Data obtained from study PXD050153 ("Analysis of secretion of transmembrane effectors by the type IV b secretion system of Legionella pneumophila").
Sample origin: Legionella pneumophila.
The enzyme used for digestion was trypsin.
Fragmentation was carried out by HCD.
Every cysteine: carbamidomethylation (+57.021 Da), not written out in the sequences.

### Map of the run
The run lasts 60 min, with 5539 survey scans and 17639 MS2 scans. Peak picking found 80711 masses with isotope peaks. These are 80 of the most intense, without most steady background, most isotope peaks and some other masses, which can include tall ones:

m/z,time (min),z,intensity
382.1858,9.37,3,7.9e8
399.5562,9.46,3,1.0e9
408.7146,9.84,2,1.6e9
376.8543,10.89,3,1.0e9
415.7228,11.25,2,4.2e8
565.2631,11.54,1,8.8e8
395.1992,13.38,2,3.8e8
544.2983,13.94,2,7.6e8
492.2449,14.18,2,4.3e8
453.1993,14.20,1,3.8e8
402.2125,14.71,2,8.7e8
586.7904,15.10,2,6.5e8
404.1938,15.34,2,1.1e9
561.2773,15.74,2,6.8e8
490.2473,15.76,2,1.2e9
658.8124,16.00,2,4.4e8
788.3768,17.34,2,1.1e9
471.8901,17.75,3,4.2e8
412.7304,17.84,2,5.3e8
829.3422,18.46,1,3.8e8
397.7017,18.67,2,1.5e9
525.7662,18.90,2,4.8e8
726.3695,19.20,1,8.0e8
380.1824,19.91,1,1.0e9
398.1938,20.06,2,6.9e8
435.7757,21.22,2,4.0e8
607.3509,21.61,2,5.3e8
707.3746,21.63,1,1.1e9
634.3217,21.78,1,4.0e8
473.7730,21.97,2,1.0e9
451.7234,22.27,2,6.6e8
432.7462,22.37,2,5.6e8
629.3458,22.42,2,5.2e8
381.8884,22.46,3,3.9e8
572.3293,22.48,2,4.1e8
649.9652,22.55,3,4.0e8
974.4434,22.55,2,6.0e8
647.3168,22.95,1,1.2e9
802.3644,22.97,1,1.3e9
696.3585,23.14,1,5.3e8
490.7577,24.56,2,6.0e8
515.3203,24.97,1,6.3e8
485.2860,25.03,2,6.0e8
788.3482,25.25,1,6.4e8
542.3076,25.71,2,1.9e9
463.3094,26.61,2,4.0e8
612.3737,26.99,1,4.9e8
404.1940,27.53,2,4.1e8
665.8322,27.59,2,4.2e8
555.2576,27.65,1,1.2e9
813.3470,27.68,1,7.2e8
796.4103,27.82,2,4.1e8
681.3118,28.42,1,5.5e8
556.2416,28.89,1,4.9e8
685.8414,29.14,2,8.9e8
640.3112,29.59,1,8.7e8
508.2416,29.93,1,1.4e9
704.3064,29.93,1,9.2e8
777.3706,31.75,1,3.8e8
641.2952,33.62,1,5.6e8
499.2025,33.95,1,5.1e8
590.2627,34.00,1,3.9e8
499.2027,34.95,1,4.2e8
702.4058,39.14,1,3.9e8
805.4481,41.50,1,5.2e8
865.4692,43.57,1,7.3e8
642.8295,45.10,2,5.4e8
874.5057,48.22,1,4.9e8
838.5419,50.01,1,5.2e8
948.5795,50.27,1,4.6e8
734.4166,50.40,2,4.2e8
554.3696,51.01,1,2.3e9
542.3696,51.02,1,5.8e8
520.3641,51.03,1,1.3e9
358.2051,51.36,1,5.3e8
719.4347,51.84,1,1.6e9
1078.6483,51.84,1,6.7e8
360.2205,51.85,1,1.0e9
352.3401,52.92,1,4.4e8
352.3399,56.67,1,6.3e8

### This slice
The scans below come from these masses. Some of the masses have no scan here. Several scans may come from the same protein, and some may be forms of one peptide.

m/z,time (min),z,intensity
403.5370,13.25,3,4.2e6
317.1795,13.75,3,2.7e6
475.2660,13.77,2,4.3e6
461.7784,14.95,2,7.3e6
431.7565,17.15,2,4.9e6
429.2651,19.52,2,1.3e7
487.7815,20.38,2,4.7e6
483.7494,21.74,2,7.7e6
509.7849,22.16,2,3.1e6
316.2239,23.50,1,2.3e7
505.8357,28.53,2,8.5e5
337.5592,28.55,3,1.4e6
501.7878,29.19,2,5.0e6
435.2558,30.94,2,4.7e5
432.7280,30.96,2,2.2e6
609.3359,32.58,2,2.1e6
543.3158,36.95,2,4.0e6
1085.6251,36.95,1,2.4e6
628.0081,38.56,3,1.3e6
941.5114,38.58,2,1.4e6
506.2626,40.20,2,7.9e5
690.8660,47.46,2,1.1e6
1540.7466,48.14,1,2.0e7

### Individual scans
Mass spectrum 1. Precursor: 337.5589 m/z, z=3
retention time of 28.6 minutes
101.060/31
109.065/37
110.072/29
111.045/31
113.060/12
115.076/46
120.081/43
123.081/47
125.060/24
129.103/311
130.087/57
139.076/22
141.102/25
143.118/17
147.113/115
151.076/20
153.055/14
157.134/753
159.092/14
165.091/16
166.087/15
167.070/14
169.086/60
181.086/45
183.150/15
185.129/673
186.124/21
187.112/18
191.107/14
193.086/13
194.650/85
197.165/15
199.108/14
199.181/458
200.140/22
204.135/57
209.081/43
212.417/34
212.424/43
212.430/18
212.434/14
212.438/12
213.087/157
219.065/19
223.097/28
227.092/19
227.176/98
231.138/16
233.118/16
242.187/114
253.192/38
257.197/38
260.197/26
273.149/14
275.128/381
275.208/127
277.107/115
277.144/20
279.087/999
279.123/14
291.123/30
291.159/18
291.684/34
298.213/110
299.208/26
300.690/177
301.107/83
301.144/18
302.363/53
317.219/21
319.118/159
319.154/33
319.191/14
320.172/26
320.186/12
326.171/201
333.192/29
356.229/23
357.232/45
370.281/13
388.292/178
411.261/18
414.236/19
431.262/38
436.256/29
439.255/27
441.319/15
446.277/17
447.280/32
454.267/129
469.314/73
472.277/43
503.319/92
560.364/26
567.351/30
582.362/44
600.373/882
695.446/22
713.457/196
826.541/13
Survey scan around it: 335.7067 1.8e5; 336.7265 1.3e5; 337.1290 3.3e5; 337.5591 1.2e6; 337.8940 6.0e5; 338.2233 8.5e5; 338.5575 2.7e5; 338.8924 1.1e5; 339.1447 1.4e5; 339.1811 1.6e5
Top candidate: IALLPDLKK
Confidence in the match: 0.99
From: Protoporphyrinogen oxidase (O6C86_00045, A0AAP3HAC0)
Annotated peaks:
147.113 y1 +K
275.208 y2 +K
388.292 y3 +L
194.650 y3^2
503.319 y4 +D
600.373 y5 +P
300.690 y5^2
713.457 y6 +L
357.232 y6^2
826.541 y7 +L
185.129 b2 +IA
298.213 b3 +L
129.103 y1-H2O
130.087 y1-NH3
257.197 y2-H2O
370.281 y3-H2O
582.362 y5-H2O
291.684 y5-H2O^2
695.446 y6-H2O
157.134 a2
199.181 int. LL-CO
213.087 int. PD
227.176 int. LL
242.187 int. LK
326.171 int. LPD
439.255 int. LLPD
454.267 int. PDLK

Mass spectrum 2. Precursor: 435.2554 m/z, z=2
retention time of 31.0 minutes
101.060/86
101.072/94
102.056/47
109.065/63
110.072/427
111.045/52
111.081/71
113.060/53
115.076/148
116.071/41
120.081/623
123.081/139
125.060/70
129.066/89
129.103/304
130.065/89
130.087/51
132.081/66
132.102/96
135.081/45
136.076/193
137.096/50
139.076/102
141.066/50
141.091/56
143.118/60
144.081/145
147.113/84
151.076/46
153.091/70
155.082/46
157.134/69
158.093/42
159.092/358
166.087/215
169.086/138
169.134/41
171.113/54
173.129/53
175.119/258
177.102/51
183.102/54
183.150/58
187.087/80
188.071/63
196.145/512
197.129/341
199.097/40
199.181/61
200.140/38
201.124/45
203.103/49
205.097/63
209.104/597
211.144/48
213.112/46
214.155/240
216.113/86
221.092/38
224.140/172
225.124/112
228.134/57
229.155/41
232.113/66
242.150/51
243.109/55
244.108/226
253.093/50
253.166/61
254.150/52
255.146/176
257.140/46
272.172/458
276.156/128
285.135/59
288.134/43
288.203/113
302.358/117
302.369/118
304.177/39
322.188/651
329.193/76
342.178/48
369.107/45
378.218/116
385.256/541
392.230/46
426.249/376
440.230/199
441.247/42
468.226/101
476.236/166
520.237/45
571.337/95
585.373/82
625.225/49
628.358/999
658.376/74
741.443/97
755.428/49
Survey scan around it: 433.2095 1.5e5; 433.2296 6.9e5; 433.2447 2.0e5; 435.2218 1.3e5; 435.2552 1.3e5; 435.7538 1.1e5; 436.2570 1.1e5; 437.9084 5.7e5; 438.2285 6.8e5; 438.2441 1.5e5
Top candidate: QLGWLPR
Confidence in the match: 0.99
From: Probable potassium transport system protein Kup 3 (kup3, Q5ZSY2)
Annotated peaks:
175.119 y1 +R
272.172 y2 +P
385.256 y3 +L
571.337 y4 +W
628.358 y5 +G
741.443 y6 +L
242.150 b2 +QL
158.093 y1-NH3
255.146 y2-NH3
224.140 b2-H2O
225.124 b2-NH3
468.226 b4-NH3
101.072 a1
214.155 a2
426.249 prec-H2O^2
159.092 Imm-W

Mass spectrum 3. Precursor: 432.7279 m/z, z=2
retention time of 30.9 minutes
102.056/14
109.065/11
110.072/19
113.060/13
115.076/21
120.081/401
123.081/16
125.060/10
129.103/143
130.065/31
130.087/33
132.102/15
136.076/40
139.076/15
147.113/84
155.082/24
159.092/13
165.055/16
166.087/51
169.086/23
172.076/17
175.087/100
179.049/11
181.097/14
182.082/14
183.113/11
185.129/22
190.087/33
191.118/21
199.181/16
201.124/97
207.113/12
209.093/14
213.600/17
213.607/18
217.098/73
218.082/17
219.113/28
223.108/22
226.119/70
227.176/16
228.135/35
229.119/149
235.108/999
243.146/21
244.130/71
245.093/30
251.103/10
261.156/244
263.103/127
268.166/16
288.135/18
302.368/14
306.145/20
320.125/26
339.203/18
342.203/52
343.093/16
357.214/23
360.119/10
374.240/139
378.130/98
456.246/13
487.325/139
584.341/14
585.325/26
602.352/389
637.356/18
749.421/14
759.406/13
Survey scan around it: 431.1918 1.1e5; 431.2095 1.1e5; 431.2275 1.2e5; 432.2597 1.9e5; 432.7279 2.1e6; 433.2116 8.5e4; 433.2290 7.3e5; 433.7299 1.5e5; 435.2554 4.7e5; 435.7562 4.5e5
Top candidate: DFDLLNK
Confidence in the match: 0.99
From: Lpg2874 family Dot/Icm T4SS effector (C3928_15220, A0A2S6EUH9)
Annotated peaks:
147.113 y1 +K
261.156 y2 +N
374.240 y3 +L
487.325 y4 +L
602.352 y5 +D
749.421 y6 +F
263.103 b2 +DF
378.130 b3 +D
129.103 y1-H2O
130.087 y1-NH3
243.146 y2-H2O
244.130 y2-NH3
357.214 y3-NH3
584.341 y5-H2O
585.325 y5-NH3
245.093 b2-H2O
360.119 b3-H2O
235.108 a2
199.181 int. LL-CO
201.124 int. DL-CO
227.176 int. LL
228.135 int. LN
229.119 int. DL
342.203 int. DLL
456.246 int. DLLN
120.081 Imm-F

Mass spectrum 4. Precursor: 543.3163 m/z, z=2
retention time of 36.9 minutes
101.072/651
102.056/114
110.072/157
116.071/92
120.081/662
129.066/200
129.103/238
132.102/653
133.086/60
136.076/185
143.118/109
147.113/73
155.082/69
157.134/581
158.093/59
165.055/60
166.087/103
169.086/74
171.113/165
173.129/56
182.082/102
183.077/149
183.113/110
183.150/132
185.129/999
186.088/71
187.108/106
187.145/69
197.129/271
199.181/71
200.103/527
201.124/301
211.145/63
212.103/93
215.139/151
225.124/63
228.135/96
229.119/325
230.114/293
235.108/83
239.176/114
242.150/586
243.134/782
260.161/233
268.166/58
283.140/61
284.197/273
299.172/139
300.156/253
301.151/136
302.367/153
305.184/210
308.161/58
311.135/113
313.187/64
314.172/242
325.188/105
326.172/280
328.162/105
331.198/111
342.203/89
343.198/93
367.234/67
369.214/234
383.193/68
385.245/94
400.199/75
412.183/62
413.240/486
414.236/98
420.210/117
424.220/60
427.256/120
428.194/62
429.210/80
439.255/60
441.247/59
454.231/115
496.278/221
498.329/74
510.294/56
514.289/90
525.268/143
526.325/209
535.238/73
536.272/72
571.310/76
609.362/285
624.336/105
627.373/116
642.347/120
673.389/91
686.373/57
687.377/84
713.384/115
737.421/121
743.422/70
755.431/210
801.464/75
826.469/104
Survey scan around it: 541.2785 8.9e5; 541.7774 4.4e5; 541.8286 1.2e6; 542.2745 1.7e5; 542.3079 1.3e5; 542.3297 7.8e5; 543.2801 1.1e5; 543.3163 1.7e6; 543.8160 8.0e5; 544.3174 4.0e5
Top candidate: IAVELTQAQL
Confidence in the match: 0.99
From: Protoporphyrinogen oxidase (O6C86_00045, A0AAP3HAC0)
Annotated peaks:
132.102 y1 +L
260.161 y2 +Q
331.198 y3 +A
673.389 y6 +LTQ
185.129 b2 +IA
284.197 b3 +V
413.240 b4 +E
526.325 b5 +L
627.373 b6 +T
755.431 b7 +Q
826.469 b8 +A
242.150 y2-H2O
243.134 y2-NH3
313.187 y3-H2O
314.172 y3-NH3
441.247 y4-H2O
609.362 b6-H2O
737.421 b7-H2O
157.134 a2
385.245 a4
498.329 a5
283.140 int. TQA-H2O
300.156 int. AVE
301.151 int. TQA
325.188 int. LTQ-H2O
328.162 int. QAQ
342.203 int. VEL
343.198 int. LTQ
414.236 int. LTQA
429.210 int. TQAQ
101.072 Imm-Q
102.056 Imm-E

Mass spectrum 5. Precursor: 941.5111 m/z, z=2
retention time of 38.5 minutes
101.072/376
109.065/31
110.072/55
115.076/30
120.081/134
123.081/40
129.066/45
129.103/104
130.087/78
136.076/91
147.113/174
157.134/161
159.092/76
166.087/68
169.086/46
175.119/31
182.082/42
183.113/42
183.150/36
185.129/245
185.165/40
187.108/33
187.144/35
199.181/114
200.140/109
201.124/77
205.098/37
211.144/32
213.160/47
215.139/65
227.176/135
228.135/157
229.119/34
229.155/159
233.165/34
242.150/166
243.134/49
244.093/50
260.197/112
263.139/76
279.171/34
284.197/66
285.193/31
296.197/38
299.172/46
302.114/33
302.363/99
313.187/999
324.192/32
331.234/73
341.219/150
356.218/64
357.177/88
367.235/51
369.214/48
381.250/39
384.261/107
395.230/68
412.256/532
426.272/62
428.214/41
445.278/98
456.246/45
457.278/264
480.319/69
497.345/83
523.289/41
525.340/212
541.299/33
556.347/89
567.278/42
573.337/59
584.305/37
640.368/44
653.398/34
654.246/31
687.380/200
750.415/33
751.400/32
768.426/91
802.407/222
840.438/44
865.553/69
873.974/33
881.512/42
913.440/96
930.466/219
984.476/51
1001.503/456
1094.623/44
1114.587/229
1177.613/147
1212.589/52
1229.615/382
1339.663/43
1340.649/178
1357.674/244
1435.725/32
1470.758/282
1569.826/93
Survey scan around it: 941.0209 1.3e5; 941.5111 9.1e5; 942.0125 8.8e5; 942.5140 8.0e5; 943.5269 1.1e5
Top candidate: ALQVLQDLAQDNQNAIK
Confidence in the match: 0.99
From: Lpg2874 family Dot/Icm T4SS effector (C3928_15220, A0A2S6EUH9)
Annotated peaks:
147.113 y1 +K
260.197 y2 +I
331.234 y3 +A
445.278 y4 +N
573.337 y5 +Q
687.380 y6 +N
802.407 y7 +D
930.466 y8 +Q
1001.503 y9 +A
1114.587 y10 +L
1229.615 y11 +D
1357.674 y12 +Q
1470.758 y13 +L
1569.826 y14 +V
185.129 b2 +AL
313.187 b3 +Q
412.256 b4 +V
525.340 b5 +L
653.398 b6 +Q
768.426 b7 +D
881.512 b8 +L
129.103 y1-H2O
130.087 y1-NH3
913.440 y8-NH3
984.476 y9-NH3
1212.589 y11-NH3
1339.663 y12-H2O
1340.649 y12-NH3
840.438 y15-H2O^2
395.230 b4-NH3
750.415 b7-H2O
751.400 b7-NH3
1177.613 b11-H2O
157.134 a2
285.193 a3
384.261 a4
497.345 a5
185.165 int. VL-CO
200.140 int. QV-CO
201.124 int. DL-CO
213.160 int. VL
228.135 int. QV
229.119 int. DL
242.150 int. LQ
244.093 int. QD
299.172 int. NAI
341.219 int. LQV
357.177 int. LQD
428.214 int. QDLA
456.246 int. VLQD
101.072 Imm-Q

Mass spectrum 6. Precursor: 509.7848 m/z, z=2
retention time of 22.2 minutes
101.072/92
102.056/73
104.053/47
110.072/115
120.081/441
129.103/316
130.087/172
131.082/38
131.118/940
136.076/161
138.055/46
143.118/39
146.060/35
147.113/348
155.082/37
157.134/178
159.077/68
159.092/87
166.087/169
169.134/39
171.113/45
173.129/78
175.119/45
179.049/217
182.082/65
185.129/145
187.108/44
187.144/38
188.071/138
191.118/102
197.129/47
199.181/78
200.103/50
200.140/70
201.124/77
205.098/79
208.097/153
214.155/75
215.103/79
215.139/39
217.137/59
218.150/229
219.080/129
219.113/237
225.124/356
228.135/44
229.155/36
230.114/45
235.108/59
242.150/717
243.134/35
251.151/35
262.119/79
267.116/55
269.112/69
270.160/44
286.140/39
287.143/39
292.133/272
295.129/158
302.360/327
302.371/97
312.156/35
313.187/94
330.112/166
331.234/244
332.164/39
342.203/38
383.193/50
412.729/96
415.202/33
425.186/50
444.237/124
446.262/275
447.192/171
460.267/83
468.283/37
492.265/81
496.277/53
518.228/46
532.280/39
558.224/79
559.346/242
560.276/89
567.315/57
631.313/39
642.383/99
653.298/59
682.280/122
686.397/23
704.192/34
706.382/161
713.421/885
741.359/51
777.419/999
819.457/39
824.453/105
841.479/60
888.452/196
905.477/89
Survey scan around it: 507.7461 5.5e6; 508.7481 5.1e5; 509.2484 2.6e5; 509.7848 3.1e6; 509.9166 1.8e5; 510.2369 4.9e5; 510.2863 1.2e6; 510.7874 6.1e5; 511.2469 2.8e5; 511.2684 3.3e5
Top candidate: LQAM(ox)IDLAK
Confidence in the match: 0.99
From: Protoporphyrinogen oxidase (O6C86_00045, A0AAP3HAC0)
Annotated peaks:
147.113 y1 +K
218.150 y2 +A
331.234 y3 +L
446.262 y4 +D
559.346 y5 +I
706.382 y6 +M(ox)
777.419 y7 +A
905.477 y8 +Q
242.150 b2 +LQ
313.187 b3 +A
129.103 y1-H2O
130.087 y1-NH3
200.140 y2-H2O
201.124 y2-NH3
642.383 y6-CH4SO
713.421 y7-CH4SO
841.479 y8-CH4SO
888.452 y8-NH3
444.237 y8-H2O^2
225.124 b2-NH3
214.155 a2
332.164 int. AM(ox)I
342.203 int. IDL
447.192 int. AM(ox)ID
101.072 Imm-Q
104.053 Imm-M

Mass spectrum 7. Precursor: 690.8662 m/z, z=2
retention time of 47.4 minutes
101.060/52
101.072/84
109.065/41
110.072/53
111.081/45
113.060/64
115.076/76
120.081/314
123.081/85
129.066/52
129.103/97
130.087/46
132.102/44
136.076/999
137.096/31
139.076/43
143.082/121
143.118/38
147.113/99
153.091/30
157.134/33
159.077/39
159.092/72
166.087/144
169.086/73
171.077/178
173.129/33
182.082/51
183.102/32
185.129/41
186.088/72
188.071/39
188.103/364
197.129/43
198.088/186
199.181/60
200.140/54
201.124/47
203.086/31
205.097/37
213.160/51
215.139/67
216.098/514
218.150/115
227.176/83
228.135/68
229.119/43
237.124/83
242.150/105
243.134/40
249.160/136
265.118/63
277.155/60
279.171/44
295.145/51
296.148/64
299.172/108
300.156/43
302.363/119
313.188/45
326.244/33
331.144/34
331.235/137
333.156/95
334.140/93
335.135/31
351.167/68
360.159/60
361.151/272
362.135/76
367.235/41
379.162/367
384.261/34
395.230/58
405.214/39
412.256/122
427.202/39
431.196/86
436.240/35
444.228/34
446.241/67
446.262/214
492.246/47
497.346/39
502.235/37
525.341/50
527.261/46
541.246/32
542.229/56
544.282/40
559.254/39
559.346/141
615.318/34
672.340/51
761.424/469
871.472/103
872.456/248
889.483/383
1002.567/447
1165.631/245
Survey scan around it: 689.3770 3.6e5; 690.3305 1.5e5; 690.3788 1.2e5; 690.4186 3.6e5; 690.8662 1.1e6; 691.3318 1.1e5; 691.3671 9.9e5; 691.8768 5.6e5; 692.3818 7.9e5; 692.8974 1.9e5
Compared with scan 6, the neutral mass is about 362.16 Da heavier. Shared peaks include scan 6's y1, y2, y3, y4 and y5.
Top candidate: NTYLQAMIDLAK
Confidence in the match: 0.99
From: Protoporphyrinogen oxidase (O6C86_00045, A0AAP3HAC0)
Annotated peaks:
147.113 y1 +K
218.150 y2 +A
331.235 y3 +L
446.262 y4 +D
559.346 y5 +I
761.424 y7 +AM
889.483 y8 +Q
1002.567 y9 +L
1165.631 y10 +Y
216.098 b2 +NT
379.162 b3 +Y
492.246 b4 +L
129.103 y1-H2O
130.087 y1-NH3
200.140 y2-H2O
201.124 y2-NH3
871.472 y8-H2O
872.456 y8-NH3
436.240 y8-H2O^2
198.088 b2-H2O
361.151 b3-H2O
362.135 b3-NH3
188.103 a2
351.167 a3
157.134 int. LA-CO
185.129 int. LA
203.086 int. AM
229.119 int. ID
237.124 int. TY-CO
242.150 int. LQ
249.160 int. YL-CO
265.118 int. TY
277.155 int. YL
300.156 int. DLA
313.188 int. LQA
331.144 int. QAM
360.159 int. MID
405.214 int. YLQ
431.196 int. AMID
444.228 int. LQAM
101.072 Imm-Q
136.076 Imm-Y

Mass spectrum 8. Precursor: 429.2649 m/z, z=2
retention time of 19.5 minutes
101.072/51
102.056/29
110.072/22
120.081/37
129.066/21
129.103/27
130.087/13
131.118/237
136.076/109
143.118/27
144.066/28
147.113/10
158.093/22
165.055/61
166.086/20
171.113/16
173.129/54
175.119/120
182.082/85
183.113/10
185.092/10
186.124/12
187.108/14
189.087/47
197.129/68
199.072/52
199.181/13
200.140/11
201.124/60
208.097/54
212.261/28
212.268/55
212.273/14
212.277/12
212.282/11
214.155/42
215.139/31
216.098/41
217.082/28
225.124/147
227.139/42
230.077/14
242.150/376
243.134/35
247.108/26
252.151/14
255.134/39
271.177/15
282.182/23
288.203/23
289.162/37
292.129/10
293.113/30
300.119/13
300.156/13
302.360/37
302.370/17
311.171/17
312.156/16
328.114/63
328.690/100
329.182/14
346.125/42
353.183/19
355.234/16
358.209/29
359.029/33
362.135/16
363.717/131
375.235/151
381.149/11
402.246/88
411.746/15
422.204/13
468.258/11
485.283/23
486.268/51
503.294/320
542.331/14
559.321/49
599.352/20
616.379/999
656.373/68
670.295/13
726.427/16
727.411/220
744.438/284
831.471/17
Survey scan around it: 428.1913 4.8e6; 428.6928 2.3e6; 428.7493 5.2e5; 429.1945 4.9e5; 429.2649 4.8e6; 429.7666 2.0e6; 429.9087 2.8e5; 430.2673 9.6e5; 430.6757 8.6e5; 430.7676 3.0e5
Top candidate: IQIQSIR
Confidence in the match: 0.99
From: Lpg2874 family Dot/Icm T4SS effector (C3928_15220, A0A2S6EUH9)
Annotated peaks:
175.119 y1 +R
288.203 y2 +I
375.235 y3 +S
503.294 y4 +Q
252.151 y4^2
616.379 y5 +I
744.438 y6 +Q
242.150 b2 +IQ
355.234 b3 +I
158.093 y1-NH3
271.177 y2-NH3
358.209 y3-NH3
485.283 y4-H2O
486.268 y4-NH3
599.352 y5-NH3
726.427 y6-H2O
727.411 y6-NH3
363.717 y6-H2O^2
225.124 b2-NH3
214.155 a2
173.129 int. SI-CO
183.113 int. SI-H2O
201.124 int. SI
216.098 int. QS
311.171 int. IQS-H2O
329.182 int. IQS
101.072 Imm-Q

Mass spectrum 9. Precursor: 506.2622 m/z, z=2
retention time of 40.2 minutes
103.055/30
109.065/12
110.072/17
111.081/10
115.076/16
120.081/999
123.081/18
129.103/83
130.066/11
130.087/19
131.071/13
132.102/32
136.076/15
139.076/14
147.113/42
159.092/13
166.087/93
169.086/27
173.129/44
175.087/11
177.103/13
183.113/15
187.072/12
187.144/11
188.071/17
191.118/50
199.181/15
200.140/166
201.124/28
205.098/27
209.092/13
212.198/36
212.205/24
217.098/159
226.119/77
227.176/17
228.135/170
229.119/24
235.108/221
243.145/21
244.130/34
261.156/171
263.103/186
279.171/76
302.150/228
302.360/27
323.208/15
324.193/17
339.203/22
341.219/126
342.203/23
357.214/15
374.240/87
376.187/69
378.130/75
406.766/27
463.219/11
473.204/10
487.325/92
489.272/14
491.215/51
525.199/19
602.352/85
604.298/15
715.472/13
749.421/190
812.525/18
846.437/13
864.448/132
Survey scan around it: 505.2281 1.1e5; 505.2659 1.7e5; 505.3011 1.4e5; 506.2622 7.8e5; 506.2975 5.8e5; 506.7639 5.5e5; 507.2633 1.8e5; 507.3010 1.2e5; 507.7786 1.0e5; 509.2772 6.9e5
Against scan 3, this peptide measures about 147.07 Da heavier. Recurring here: that scan's y1, y2, y3, y4, y5 and y6. Shifted by that mass: scan 3's b3 to 525.199 (b4 here).
Top candidate: FDFDLLNK
Confidence in the match: 0.99
From: Lpg2874 family Dot/Icm T4SS effector (C3928_15220, A0A2S6EUH9)
Annotated peaks:
147.113 y1 +K
261.156 y2 +N
374.240 y3 +L
487.325 y4 +L
602.352 y5 +D
749.421 y6 +F
864.448 y7 +D
263.103 b2 +FD
525.199 b4 +FD
129.103 y1-H2O
130.087 y1-NH3
243.145 y2-H2O
244.130 y2-NH3
357.214 y3-NH3
846.437 y7-H2O
235.108 a2
199.181 int. LL-CO
200.140 int. LN-CO
201.124 int. DL-CO
227.176 int. LL
228.135 int. LN
229.119 int. DL
341.219 int. LLN
342.203 int. DLL
376.187 int. FDL
378.130 int. DFD
489.272 int. FDLL
491.215 int. DFDL
120.081 Imm-F

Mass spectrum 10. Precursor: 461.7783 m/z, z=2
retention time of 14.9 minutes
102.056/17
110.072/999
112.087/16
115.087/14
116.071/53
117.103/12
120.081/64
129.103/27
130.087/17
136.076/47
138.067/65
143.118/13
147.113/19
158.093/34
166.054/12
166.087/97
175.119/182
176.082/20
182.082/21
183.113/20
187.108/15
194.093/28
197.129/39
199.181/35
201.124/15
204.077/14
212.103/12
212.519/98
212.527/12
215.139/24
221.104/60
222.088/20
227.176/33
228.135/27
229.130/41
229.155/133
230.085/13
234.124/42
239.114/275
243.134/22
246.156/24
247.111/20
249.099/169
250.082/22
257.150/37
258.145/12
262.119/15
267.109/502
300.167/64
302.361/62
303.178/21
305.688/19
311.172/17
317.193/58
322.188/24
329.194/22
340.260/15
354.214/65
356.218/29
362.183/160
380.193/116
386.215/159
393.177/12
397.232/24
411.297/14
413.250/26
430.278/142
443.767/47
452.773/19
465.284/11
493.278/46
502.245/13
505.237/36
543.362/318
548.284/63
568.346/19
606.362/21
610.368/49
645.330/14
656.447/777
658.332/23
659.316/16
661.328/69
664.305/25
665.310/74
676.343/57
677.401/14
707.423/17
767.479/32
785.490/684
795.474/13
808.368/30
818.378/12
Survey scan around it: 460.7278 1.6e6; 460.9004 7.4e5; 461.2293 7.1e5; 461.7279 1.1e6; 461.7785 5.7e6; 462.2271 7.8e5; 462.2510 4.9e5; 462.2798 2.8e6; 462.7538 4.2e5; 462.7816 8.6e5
Top candidate: HEIIIAAR
Confidence in the match: 0.99
From: Dot/Icm T4SS effector (lpg1851, Q5ZUE7)
Annotated peaks:
175.119 y1 +R
246.156 y2 +A
317.193 y3 +A
430.278 y4 +I
543.362 y5 +I
656.447 y6 +I
785.490 y7 +E
267.109 b2 +HE
380.193 b3 +I
493.278 b4 +I
606.362 b5 +I
677.401 b6 +A
158.093 y1-NH3
229.130 y2-NH3
300.167 y3-NH3
413.250 y4-NH3
767.479 y7-H2O
249.099 b2-H2O
362.183 b3-H2O
239.114 a2
465.284 a4
452.773 prec-H2O^2
199.181 int. II-CO
215.139 int. EI-CO
227.176 int. II
243.134 int. EI
340.260 int. III
356.218 int. EII
411.297 int. IIIA
102.056 Imm-E
110.072 Imm-H
112.087 Imm-R-NH3

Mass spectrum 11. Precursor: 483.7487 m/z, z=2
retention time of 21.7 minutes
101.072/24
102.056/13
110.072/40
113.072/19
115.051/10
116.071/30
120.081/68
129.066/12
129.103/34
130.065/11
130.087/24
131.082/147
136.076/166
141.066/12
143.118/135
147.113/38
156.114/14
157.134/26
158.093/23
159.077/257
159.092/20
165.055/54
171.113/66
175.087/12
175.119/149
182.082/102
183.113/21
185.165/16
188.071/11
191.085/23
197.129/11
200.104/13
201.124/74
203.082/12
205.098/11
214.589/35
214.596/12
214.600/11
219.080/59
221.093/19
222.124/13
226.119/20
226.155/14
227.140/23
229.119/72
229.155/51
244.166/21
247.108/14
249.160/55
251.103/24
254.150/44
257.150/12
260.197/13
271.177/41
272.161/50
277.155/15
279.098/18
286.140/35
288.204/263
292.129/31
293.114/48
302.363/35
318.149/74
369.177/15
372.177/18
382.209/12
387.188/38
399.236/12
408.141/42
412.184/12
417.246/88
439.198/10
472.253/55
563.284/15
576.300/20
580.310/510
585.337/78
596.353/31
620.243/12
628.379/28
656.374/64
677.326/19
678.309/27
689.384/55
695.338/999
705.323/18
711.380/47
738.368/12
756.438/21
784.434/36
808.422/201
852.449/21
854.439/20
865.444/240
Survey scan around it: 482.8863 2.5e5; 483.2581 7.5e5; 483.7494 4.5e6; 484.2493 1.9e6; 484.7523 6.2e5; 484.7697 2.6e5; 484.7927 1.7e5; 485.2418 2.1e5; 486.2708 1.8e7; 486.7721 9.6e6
Top candidate: TGIDYEIR
Confidence in the match: 0.99
From: Lpg2874 family Dot/Icm T4SS effector (C3928_15220, A0A2S6EUH9)
Annotated peaks:
175.119 y1 +R
288.204 y2 +I
417.246 y3 +E
580.310 y4 +Y
695.338 y5 +D
808.422 y6 +I
865.444 y7 +G
159.077 b2 +TG
272.161 b3 +I
387.188 b4 +D
158.093 y1-NH3
271.177 y2-NH3
399.236 y3-H2O
563.284 y4-NH3
677.326 y5-H2O
678.309 y5-NH3
141.066 b2-H2O
254.150 b3-H2O
369.177 b4-H2O
131.082 a2
244.166 a3
143.118 int. GI-CO
171.113 int. GI
201.124 int. ID-CO
229.119 int. ID
251.103 int. DY-CO
279.098 int. DY
286.140 int. GID
293.114 int. YE
408.141 int. DYE
102.056 Imm-E
136.076 Imm-Y

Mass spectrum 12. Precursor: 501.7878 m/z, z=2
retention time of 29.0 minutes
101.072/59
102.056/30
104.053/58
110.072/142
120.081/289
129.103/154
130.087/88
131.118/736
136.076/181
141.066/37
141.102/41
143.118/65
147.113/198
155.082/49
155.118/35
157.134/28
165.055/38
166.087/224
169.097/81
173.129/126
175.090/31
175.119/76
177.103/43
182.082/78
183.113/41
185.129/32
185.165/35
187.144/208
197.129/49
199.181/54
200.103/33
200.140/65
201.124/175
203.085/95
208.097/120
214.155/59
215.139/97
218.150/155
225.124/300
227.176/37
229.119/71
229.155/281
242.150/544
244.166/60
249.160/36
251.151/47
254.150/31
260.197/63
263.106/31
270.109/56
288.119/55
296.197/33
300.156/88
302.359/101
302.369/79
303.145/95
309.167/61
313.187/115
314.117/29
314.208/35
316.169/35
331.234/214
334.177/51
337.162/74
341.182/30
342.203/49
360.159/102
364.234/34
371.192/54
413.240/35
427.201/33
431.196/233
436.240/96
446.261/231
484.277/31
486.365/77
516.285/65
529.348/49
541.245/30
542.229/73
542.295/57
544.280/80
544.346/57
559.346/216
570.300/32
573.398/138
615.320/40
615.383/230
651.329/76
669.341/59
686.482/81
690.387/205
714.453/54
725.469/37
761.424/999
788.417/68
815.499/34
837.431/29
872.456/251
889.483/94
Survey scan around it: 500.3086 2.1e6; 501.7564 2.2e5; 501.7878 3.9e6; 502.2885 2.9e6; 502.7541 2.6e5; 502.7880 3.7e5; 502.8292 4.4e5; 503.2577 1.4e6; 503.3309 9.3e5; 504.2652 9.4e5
Against scan 6, the neutral mass is about 15.99 Da lighter. Recurring here: scan 6's b2, b3, y1, y2, y3, y4 and y5. Moved by the same mass: scan 6's y6 to 690.387, y7 to 761.424, y8 to 889.483.
Top candidate: LQAMIDLAK
Confidence in the match: 0.99
From: Protoporphyrinogen oxidase (O6C86_00045, A0AAP3HAC0)
Annotated peaks:
147.113 y1 +K
218.150 y2 +A
331.234 y3 +L
446.261 y4 +D
559.346 y5 +I
690.387 y6 +M
761.424 y7 +A
889.483 y8 +Q
242.150 b2 +LQ
313.187 b3 +A
129.103 y1-H2O
130.087 y1-NH3
200.140 y2-H2O
201.124 y2-NH3
314.208 y3-NH3
872.456 y8-NH3
436.240 y8-H2O^2
225.124 b2-NH3
427.201 b4-NH3
214.155 a2
300.156 int. DLA
316.169 int. AMI
342.203 int. IDL
360.159 int. MID
413.240 int. IDLA
431.196 int. AMID
101.072 Imm-Q
104.053 Imm-M

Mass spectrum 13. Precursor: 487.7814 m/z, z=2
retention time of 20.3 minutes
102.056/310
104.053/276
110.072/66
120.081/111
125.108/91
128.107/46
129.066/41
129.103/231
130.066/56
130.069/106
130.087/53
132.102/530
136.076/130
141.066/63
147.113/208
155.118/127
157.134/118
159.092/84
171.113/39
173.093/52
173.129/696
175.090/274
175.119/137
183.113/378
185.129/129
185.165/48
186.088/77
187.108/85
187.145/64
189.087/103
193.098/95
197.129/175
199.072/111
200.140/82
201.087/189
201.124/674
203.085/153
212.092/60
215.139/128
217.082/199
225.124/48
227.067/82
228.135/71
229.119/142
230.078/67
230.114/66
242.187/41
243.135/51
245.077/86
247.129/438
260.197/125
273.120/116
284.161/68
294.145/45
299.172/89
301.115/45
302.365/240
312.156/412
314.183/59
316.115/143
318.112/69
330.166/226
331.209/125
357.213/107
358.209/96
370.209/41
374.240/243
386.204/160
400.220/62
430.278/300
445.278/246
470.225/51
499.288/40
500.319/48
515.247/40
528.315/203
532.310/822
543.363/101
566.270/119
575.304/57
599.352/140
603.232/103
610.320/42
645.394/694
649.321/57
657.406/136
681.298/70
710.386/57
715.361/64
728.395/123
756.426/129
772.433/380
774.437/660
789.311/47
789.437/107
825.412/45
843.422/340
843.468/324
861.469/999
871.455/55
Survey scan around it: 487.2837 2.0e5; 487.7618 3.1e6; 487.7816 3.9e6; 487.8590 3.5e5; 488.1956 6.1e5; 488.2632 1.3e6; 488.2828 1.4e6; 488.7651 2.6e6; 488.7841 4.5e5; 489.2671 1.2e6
Top candidate: LSELSANLK
Confidence in the match: 0.99
From: Lpg2874 family Dot/Icm T4SS effector (C3928_15220, A0A2S6EUH9)
Annotated peaks:
147.113 y1 +K
260.197 y2 +L
374.240 y3 +N
445.278 y4 +A
532.310 y5 +S
645.394 y6 +L
774.437 y7 +E
861.469 y8 +S
201.124 b2 +LS
330.166 b3 +E
715.361 b7
129.103 y1-H2O
130.087 y1-NH3
242.187 y2-H2O
357.213 y3-NH3
756.426 y7-H2O
183.113 b2-H2O
312.156 b3-H2O
173.129 a2
186.088 int. AN
189.087 int. SE-CO
199.072 int. SE-H2O
200.140 int. NL-CO
215.139 int. EL-CO
217.082 int. SE
225.124 int. EL-H2O
228.135 int. NL
243.135 int. EL
273.120 int. SAN
299.172 int. ANL
386.204 int. LSAN
102.056 Imm-E

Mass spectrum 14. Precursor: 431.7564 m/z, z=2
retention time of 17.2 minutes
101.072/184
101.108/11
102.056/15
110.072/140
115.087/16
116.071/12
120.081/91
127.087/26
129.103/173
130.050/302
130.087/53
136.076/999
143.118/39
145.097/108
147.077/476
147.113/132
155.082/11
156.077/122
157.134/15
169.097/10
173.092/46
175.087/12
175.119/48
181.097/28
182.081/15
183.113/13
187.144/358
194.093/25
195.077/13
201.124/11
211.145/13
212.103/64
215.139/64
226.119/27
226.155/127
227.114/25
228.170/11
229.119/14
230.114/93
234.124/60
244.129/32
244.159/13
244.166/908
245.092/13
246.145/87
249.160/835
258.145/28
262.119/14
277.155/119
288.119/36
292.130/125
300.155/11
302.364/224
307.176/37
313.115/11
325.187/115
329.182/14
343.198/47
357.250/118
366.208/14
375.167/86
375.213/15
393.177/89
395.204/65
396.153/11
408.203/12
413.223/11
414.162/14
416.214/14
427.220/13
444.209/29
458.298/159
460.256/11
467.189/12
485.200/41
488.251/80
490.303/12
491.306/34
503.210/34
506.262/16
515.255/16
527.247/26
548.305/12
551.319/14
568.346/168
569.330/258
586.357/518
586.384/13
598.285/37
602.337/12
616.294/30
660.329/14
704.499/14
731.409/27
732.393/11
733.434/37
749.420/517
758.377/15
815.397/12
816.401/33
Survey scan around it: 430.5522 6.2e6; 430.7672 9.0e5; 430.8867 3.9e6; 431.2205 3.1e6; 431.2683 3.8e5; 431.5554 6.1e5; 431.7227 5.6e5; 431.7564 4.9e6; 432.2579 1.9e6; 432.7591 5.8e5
Top candidate: LYQTLPK
Confidence in the match: 0.99
From: Protoporphyrinogen oxidase (O6C86_00045, A0AAP3HAC0)
Annotated peaks:
147.113 y1 +K
244.166 y2 +P
357.250 y3 +L
458.298 y4 +T
586.357 y5 +Q
749.420 y6 +Y
375.213 y6^2
277.155 b2 +LY
506.262 b4 +QT
129.103 y1-H2O
130.087 y1-NH3
226.155 y2-H2O
568.346 y5-H2O
569.330 y5-NH3
731.409 y6-H2O
732.393 y6-NH3
366.208 y6-H2O^2
488.251 b4-H2O
249.160 a2
187.144 int. TL-CO
211.145 int. LP
212.103 int. QT-H2O
215.139 int. TL
230.114 int. QT
292.130 int. YQ
325.187 int. QTL-H2O
343.198 int. QTL
375.167 int. YQT-H2O
393.177 int. YQT
101.072 Imm-Q
101.108 Imm-K
136.076 Imm-Y

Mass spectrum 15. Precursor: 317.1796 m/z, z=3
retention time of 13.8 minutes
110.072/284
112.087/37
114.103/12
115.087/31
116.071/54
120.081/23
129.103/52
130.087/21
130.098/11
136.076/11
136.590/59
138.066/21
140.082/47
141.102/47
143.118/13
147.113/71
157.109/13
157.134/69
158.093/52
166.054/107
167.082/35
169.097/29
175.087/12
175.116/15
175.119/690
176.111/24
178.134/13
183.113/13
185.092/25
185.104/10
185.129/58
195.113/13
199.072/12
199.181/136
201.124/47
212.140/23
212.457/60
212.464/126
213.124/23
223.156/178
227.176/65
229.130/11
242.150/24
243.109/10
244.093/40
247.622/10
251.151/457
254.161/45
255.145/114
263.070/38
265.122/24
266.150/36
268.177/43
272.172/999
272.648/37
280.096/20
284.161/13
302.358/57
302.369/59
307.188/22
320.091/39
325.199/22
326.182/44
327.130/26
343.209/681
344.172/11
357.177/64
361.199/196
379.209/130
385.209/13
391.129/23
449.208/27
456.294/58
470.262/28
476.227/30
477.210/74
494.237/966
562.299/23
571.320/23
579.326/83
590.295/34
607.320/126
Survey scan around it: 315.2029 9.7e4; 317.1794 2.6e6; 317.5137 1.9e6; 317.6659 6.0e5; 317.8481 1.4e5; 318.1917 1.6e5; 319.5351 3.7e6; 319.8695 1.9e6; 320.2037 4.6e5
Top candidate: HLQDLAPR
Confidence in the match: 0.99
From: Protoporphyrinogen oxidase (O6C86_00045, A0AAP3HAC0)
Annotated peaks:
175.119 y1 +R
272.172 y2 +P
136.590 y2^2
343.209 y3 +A
456.294 y4 +L
571.320 y5 +D
251.151 b2 +HL
379.209 b3 +Q
494.237 b4 +D
247.622 b4^2
607.320 b5 +L
157.109 y1-H2O
158.093 y1-NH3
254.161 y2-H2O
255.145 y2-NH3
325.199 y3-H2O
326.182 y3-NH3
361.199 b3-H2O
476.227 b4-H2O
477.210 b4-NH3
590.295 b5-NH3
223.156 a2
579.326 a5
141.102 int. AP-CO
157.134 int. LA-CO
169.097 int. AP
185.129 int. LA
242.150 int. LQ
244.093 int. QD
357.177 int. LQD
470.262 int. LQDL
110.072 Imm-H
112.087 Imm-R-NH3

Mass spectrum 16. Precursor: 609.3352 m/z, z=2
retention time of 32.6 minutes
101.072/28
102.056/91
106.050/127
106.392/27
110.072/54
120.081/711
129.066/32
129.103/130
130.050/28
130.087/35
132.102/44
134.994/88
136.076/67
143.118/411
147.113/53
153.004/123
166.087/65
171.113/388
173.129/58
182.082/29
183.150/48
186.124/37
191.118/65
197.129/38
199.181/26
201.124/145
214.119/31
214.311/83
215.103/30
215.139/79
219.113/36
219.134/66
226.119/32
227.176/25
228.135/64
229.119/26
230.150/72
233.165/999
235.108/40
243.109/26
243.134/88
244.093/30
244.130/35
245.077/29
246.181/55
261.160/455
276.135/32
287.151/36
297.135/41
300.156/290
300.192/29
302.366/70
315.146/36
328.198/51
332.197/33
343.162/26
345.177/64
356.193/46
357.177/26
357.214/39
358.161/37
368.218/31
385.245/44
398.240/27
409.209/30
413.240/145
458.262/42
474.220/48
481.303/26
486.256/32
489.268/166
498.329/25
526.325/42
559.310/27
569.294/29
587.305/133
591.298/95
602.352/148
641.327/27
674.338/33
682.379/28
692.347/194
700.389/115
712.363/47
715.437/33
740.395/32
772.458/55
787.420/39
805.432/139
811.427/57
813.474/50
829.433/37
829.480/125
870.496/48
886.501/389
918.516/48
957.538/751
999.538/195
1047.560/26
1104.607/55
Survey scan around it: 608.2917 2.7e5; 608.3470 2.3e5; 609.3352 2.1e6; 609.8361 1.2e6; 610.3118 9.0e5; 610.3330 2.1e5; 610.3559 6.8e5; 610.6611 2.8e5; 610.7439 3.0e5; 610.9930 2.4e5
Top candidate: GLELITKDELS
Confidence in the match: 0.99
From: Protoporphyrinogen oxidase (O6C86_00045, A0AAP3HAC0)
Annotated peaks:
106.050 y1 +S
219.134 y2 +L
591.298 y5 +KDE
692.347 y6 +T
805.432 y7 +I
918.516 y8 +L
1047.560 y9 +E
171.113 b2 +GL
300.156 b3 +E
413.240 b4 +L
526.325 b5 +I
870.496 b8 +TKD
999.538 b9 +E
201.124 y2-H2O
287.151 y5-H2O^2
674.338 y6-H2O
787.420 y7-H2O
143.118 a2
385.245 a4
498.329 a5
345.177 int. TKD
358.161 int. DEL
458.262 int. ITKD
474.220 int. TKDE
486.256 int. KDEL
102.056 Imm-E
Another precursor seems to contribute: LFAGGGIINEVK (2+, m/z 609.35): y1 147.113, y2 246.181, b2 261.160, b3 332.197, y4 489.268, y5 602.352, y6 715.437, y7 772.458, y8 829.480, y9 886.501, y10 957.538, y11 1104.607

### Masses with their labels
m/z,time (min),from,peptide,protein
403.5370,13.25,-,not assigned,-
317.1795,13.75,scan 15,HLQDLAPR,Protoporphyrinogen oxidase (A0AAP3HAC0)
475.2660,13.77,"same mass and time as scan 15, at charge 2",HLQDLAPR,Protoporphyrinogen oxidase (A0AAP3HAC0)
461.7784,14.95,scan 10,HEIIIAAR,Dot/Icm T4SS effector (Q5ZUE7)
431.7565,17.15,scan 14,LYQTLPK,Protoporphyrinogen oxidase (A0AAP3HAC0)
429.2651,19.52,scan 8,IQIQSIR,Lpg2874 family Dot/Icm T4SS effector (A0A2S6EUH9)
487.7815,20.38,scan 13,LSELSANLK,Lpg2874 family Dot/Icm T4SS effector (A0A2S6EUH9)
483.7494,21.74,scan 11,TGIDYEIR,Lpg2874 family Dot/Icm T4SS effector (A0A2S6EUH9)
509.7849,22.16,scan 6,LQAM(ox)IDLAK,Protoporphyrinogen oxidase (A0AAP3HAC0)
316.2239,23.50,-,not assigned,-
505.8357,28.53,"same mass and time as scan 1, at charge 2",IALLPDLKK,Protoporphyrinogen oxidase (A0AAP3HAC0)
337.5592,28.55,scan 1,IALLPDLKK,Protoporphyrinogen oxidase (A0AAP3HAC0)
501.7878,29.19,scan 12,LQAMIDLAK,Protoporphyrinogen oxidase (A0AAP3HAC0)
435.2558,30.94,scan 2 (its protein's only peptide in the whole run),QLGWLPR,kup3 (rests on one peptide)
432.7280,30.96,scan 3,DFDLLNK,Lpg2874 family Dot/Icm T4SS effector (A0A2S6EUH9)
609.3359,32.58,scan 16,GLELITKDELS,Protoporphyrinogen oxidase (A0AAP3HAC0)
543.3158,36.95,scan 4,IAVELTQAQL,Protoporphyrinogen oxidase (A0AAP3HAC0)
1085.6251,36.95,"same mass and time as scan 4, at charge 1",IAVELTQAQL,Protoporphyrinogen oxidase (A0AAP3HAC0)
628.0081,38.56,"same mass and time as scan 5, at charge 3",ALQVLQDLAQDNQNAIK,Lpg2874 family Dot/Icm T4SS effector (A0A2S6EUH9)
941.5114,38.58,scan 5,ALQVLQDLAQDNQNAIK,Lpg2874 family Dot/Icm T4SS effector (A0A2S6EUH9)
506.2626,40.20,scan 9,FDFDLLNK,Lpg2874 family Dot/Icm T4SS effector (A0A2S6EUH9)
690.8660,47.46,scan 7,NTYLQAMIDLAK,Protoporphyrinogen oxidase (A0AAP3HAC0)
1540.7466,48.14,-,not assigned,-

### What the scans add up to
- Scans 1, 4, 6, 7, 12, 14, 15 and 16: 7 peptides of Protoporphyrinogen oxidase (O6C86_00045, A0AAP3HAC0). These scans cover residues 153-162, 178-185, 207-215, 230-241, 251-257 and 385-395 of its 395 residues.
- Scans 3, 5, 8, 9, 11 and 13: 6 peptides of Lpg2874 family Dot/Icm T4SS effector (C3928_15220, A0A2S6EUH9). These scans cover residues 16-24, 76-82, 115-122, 149-156 and 187-203 of its 294 residues.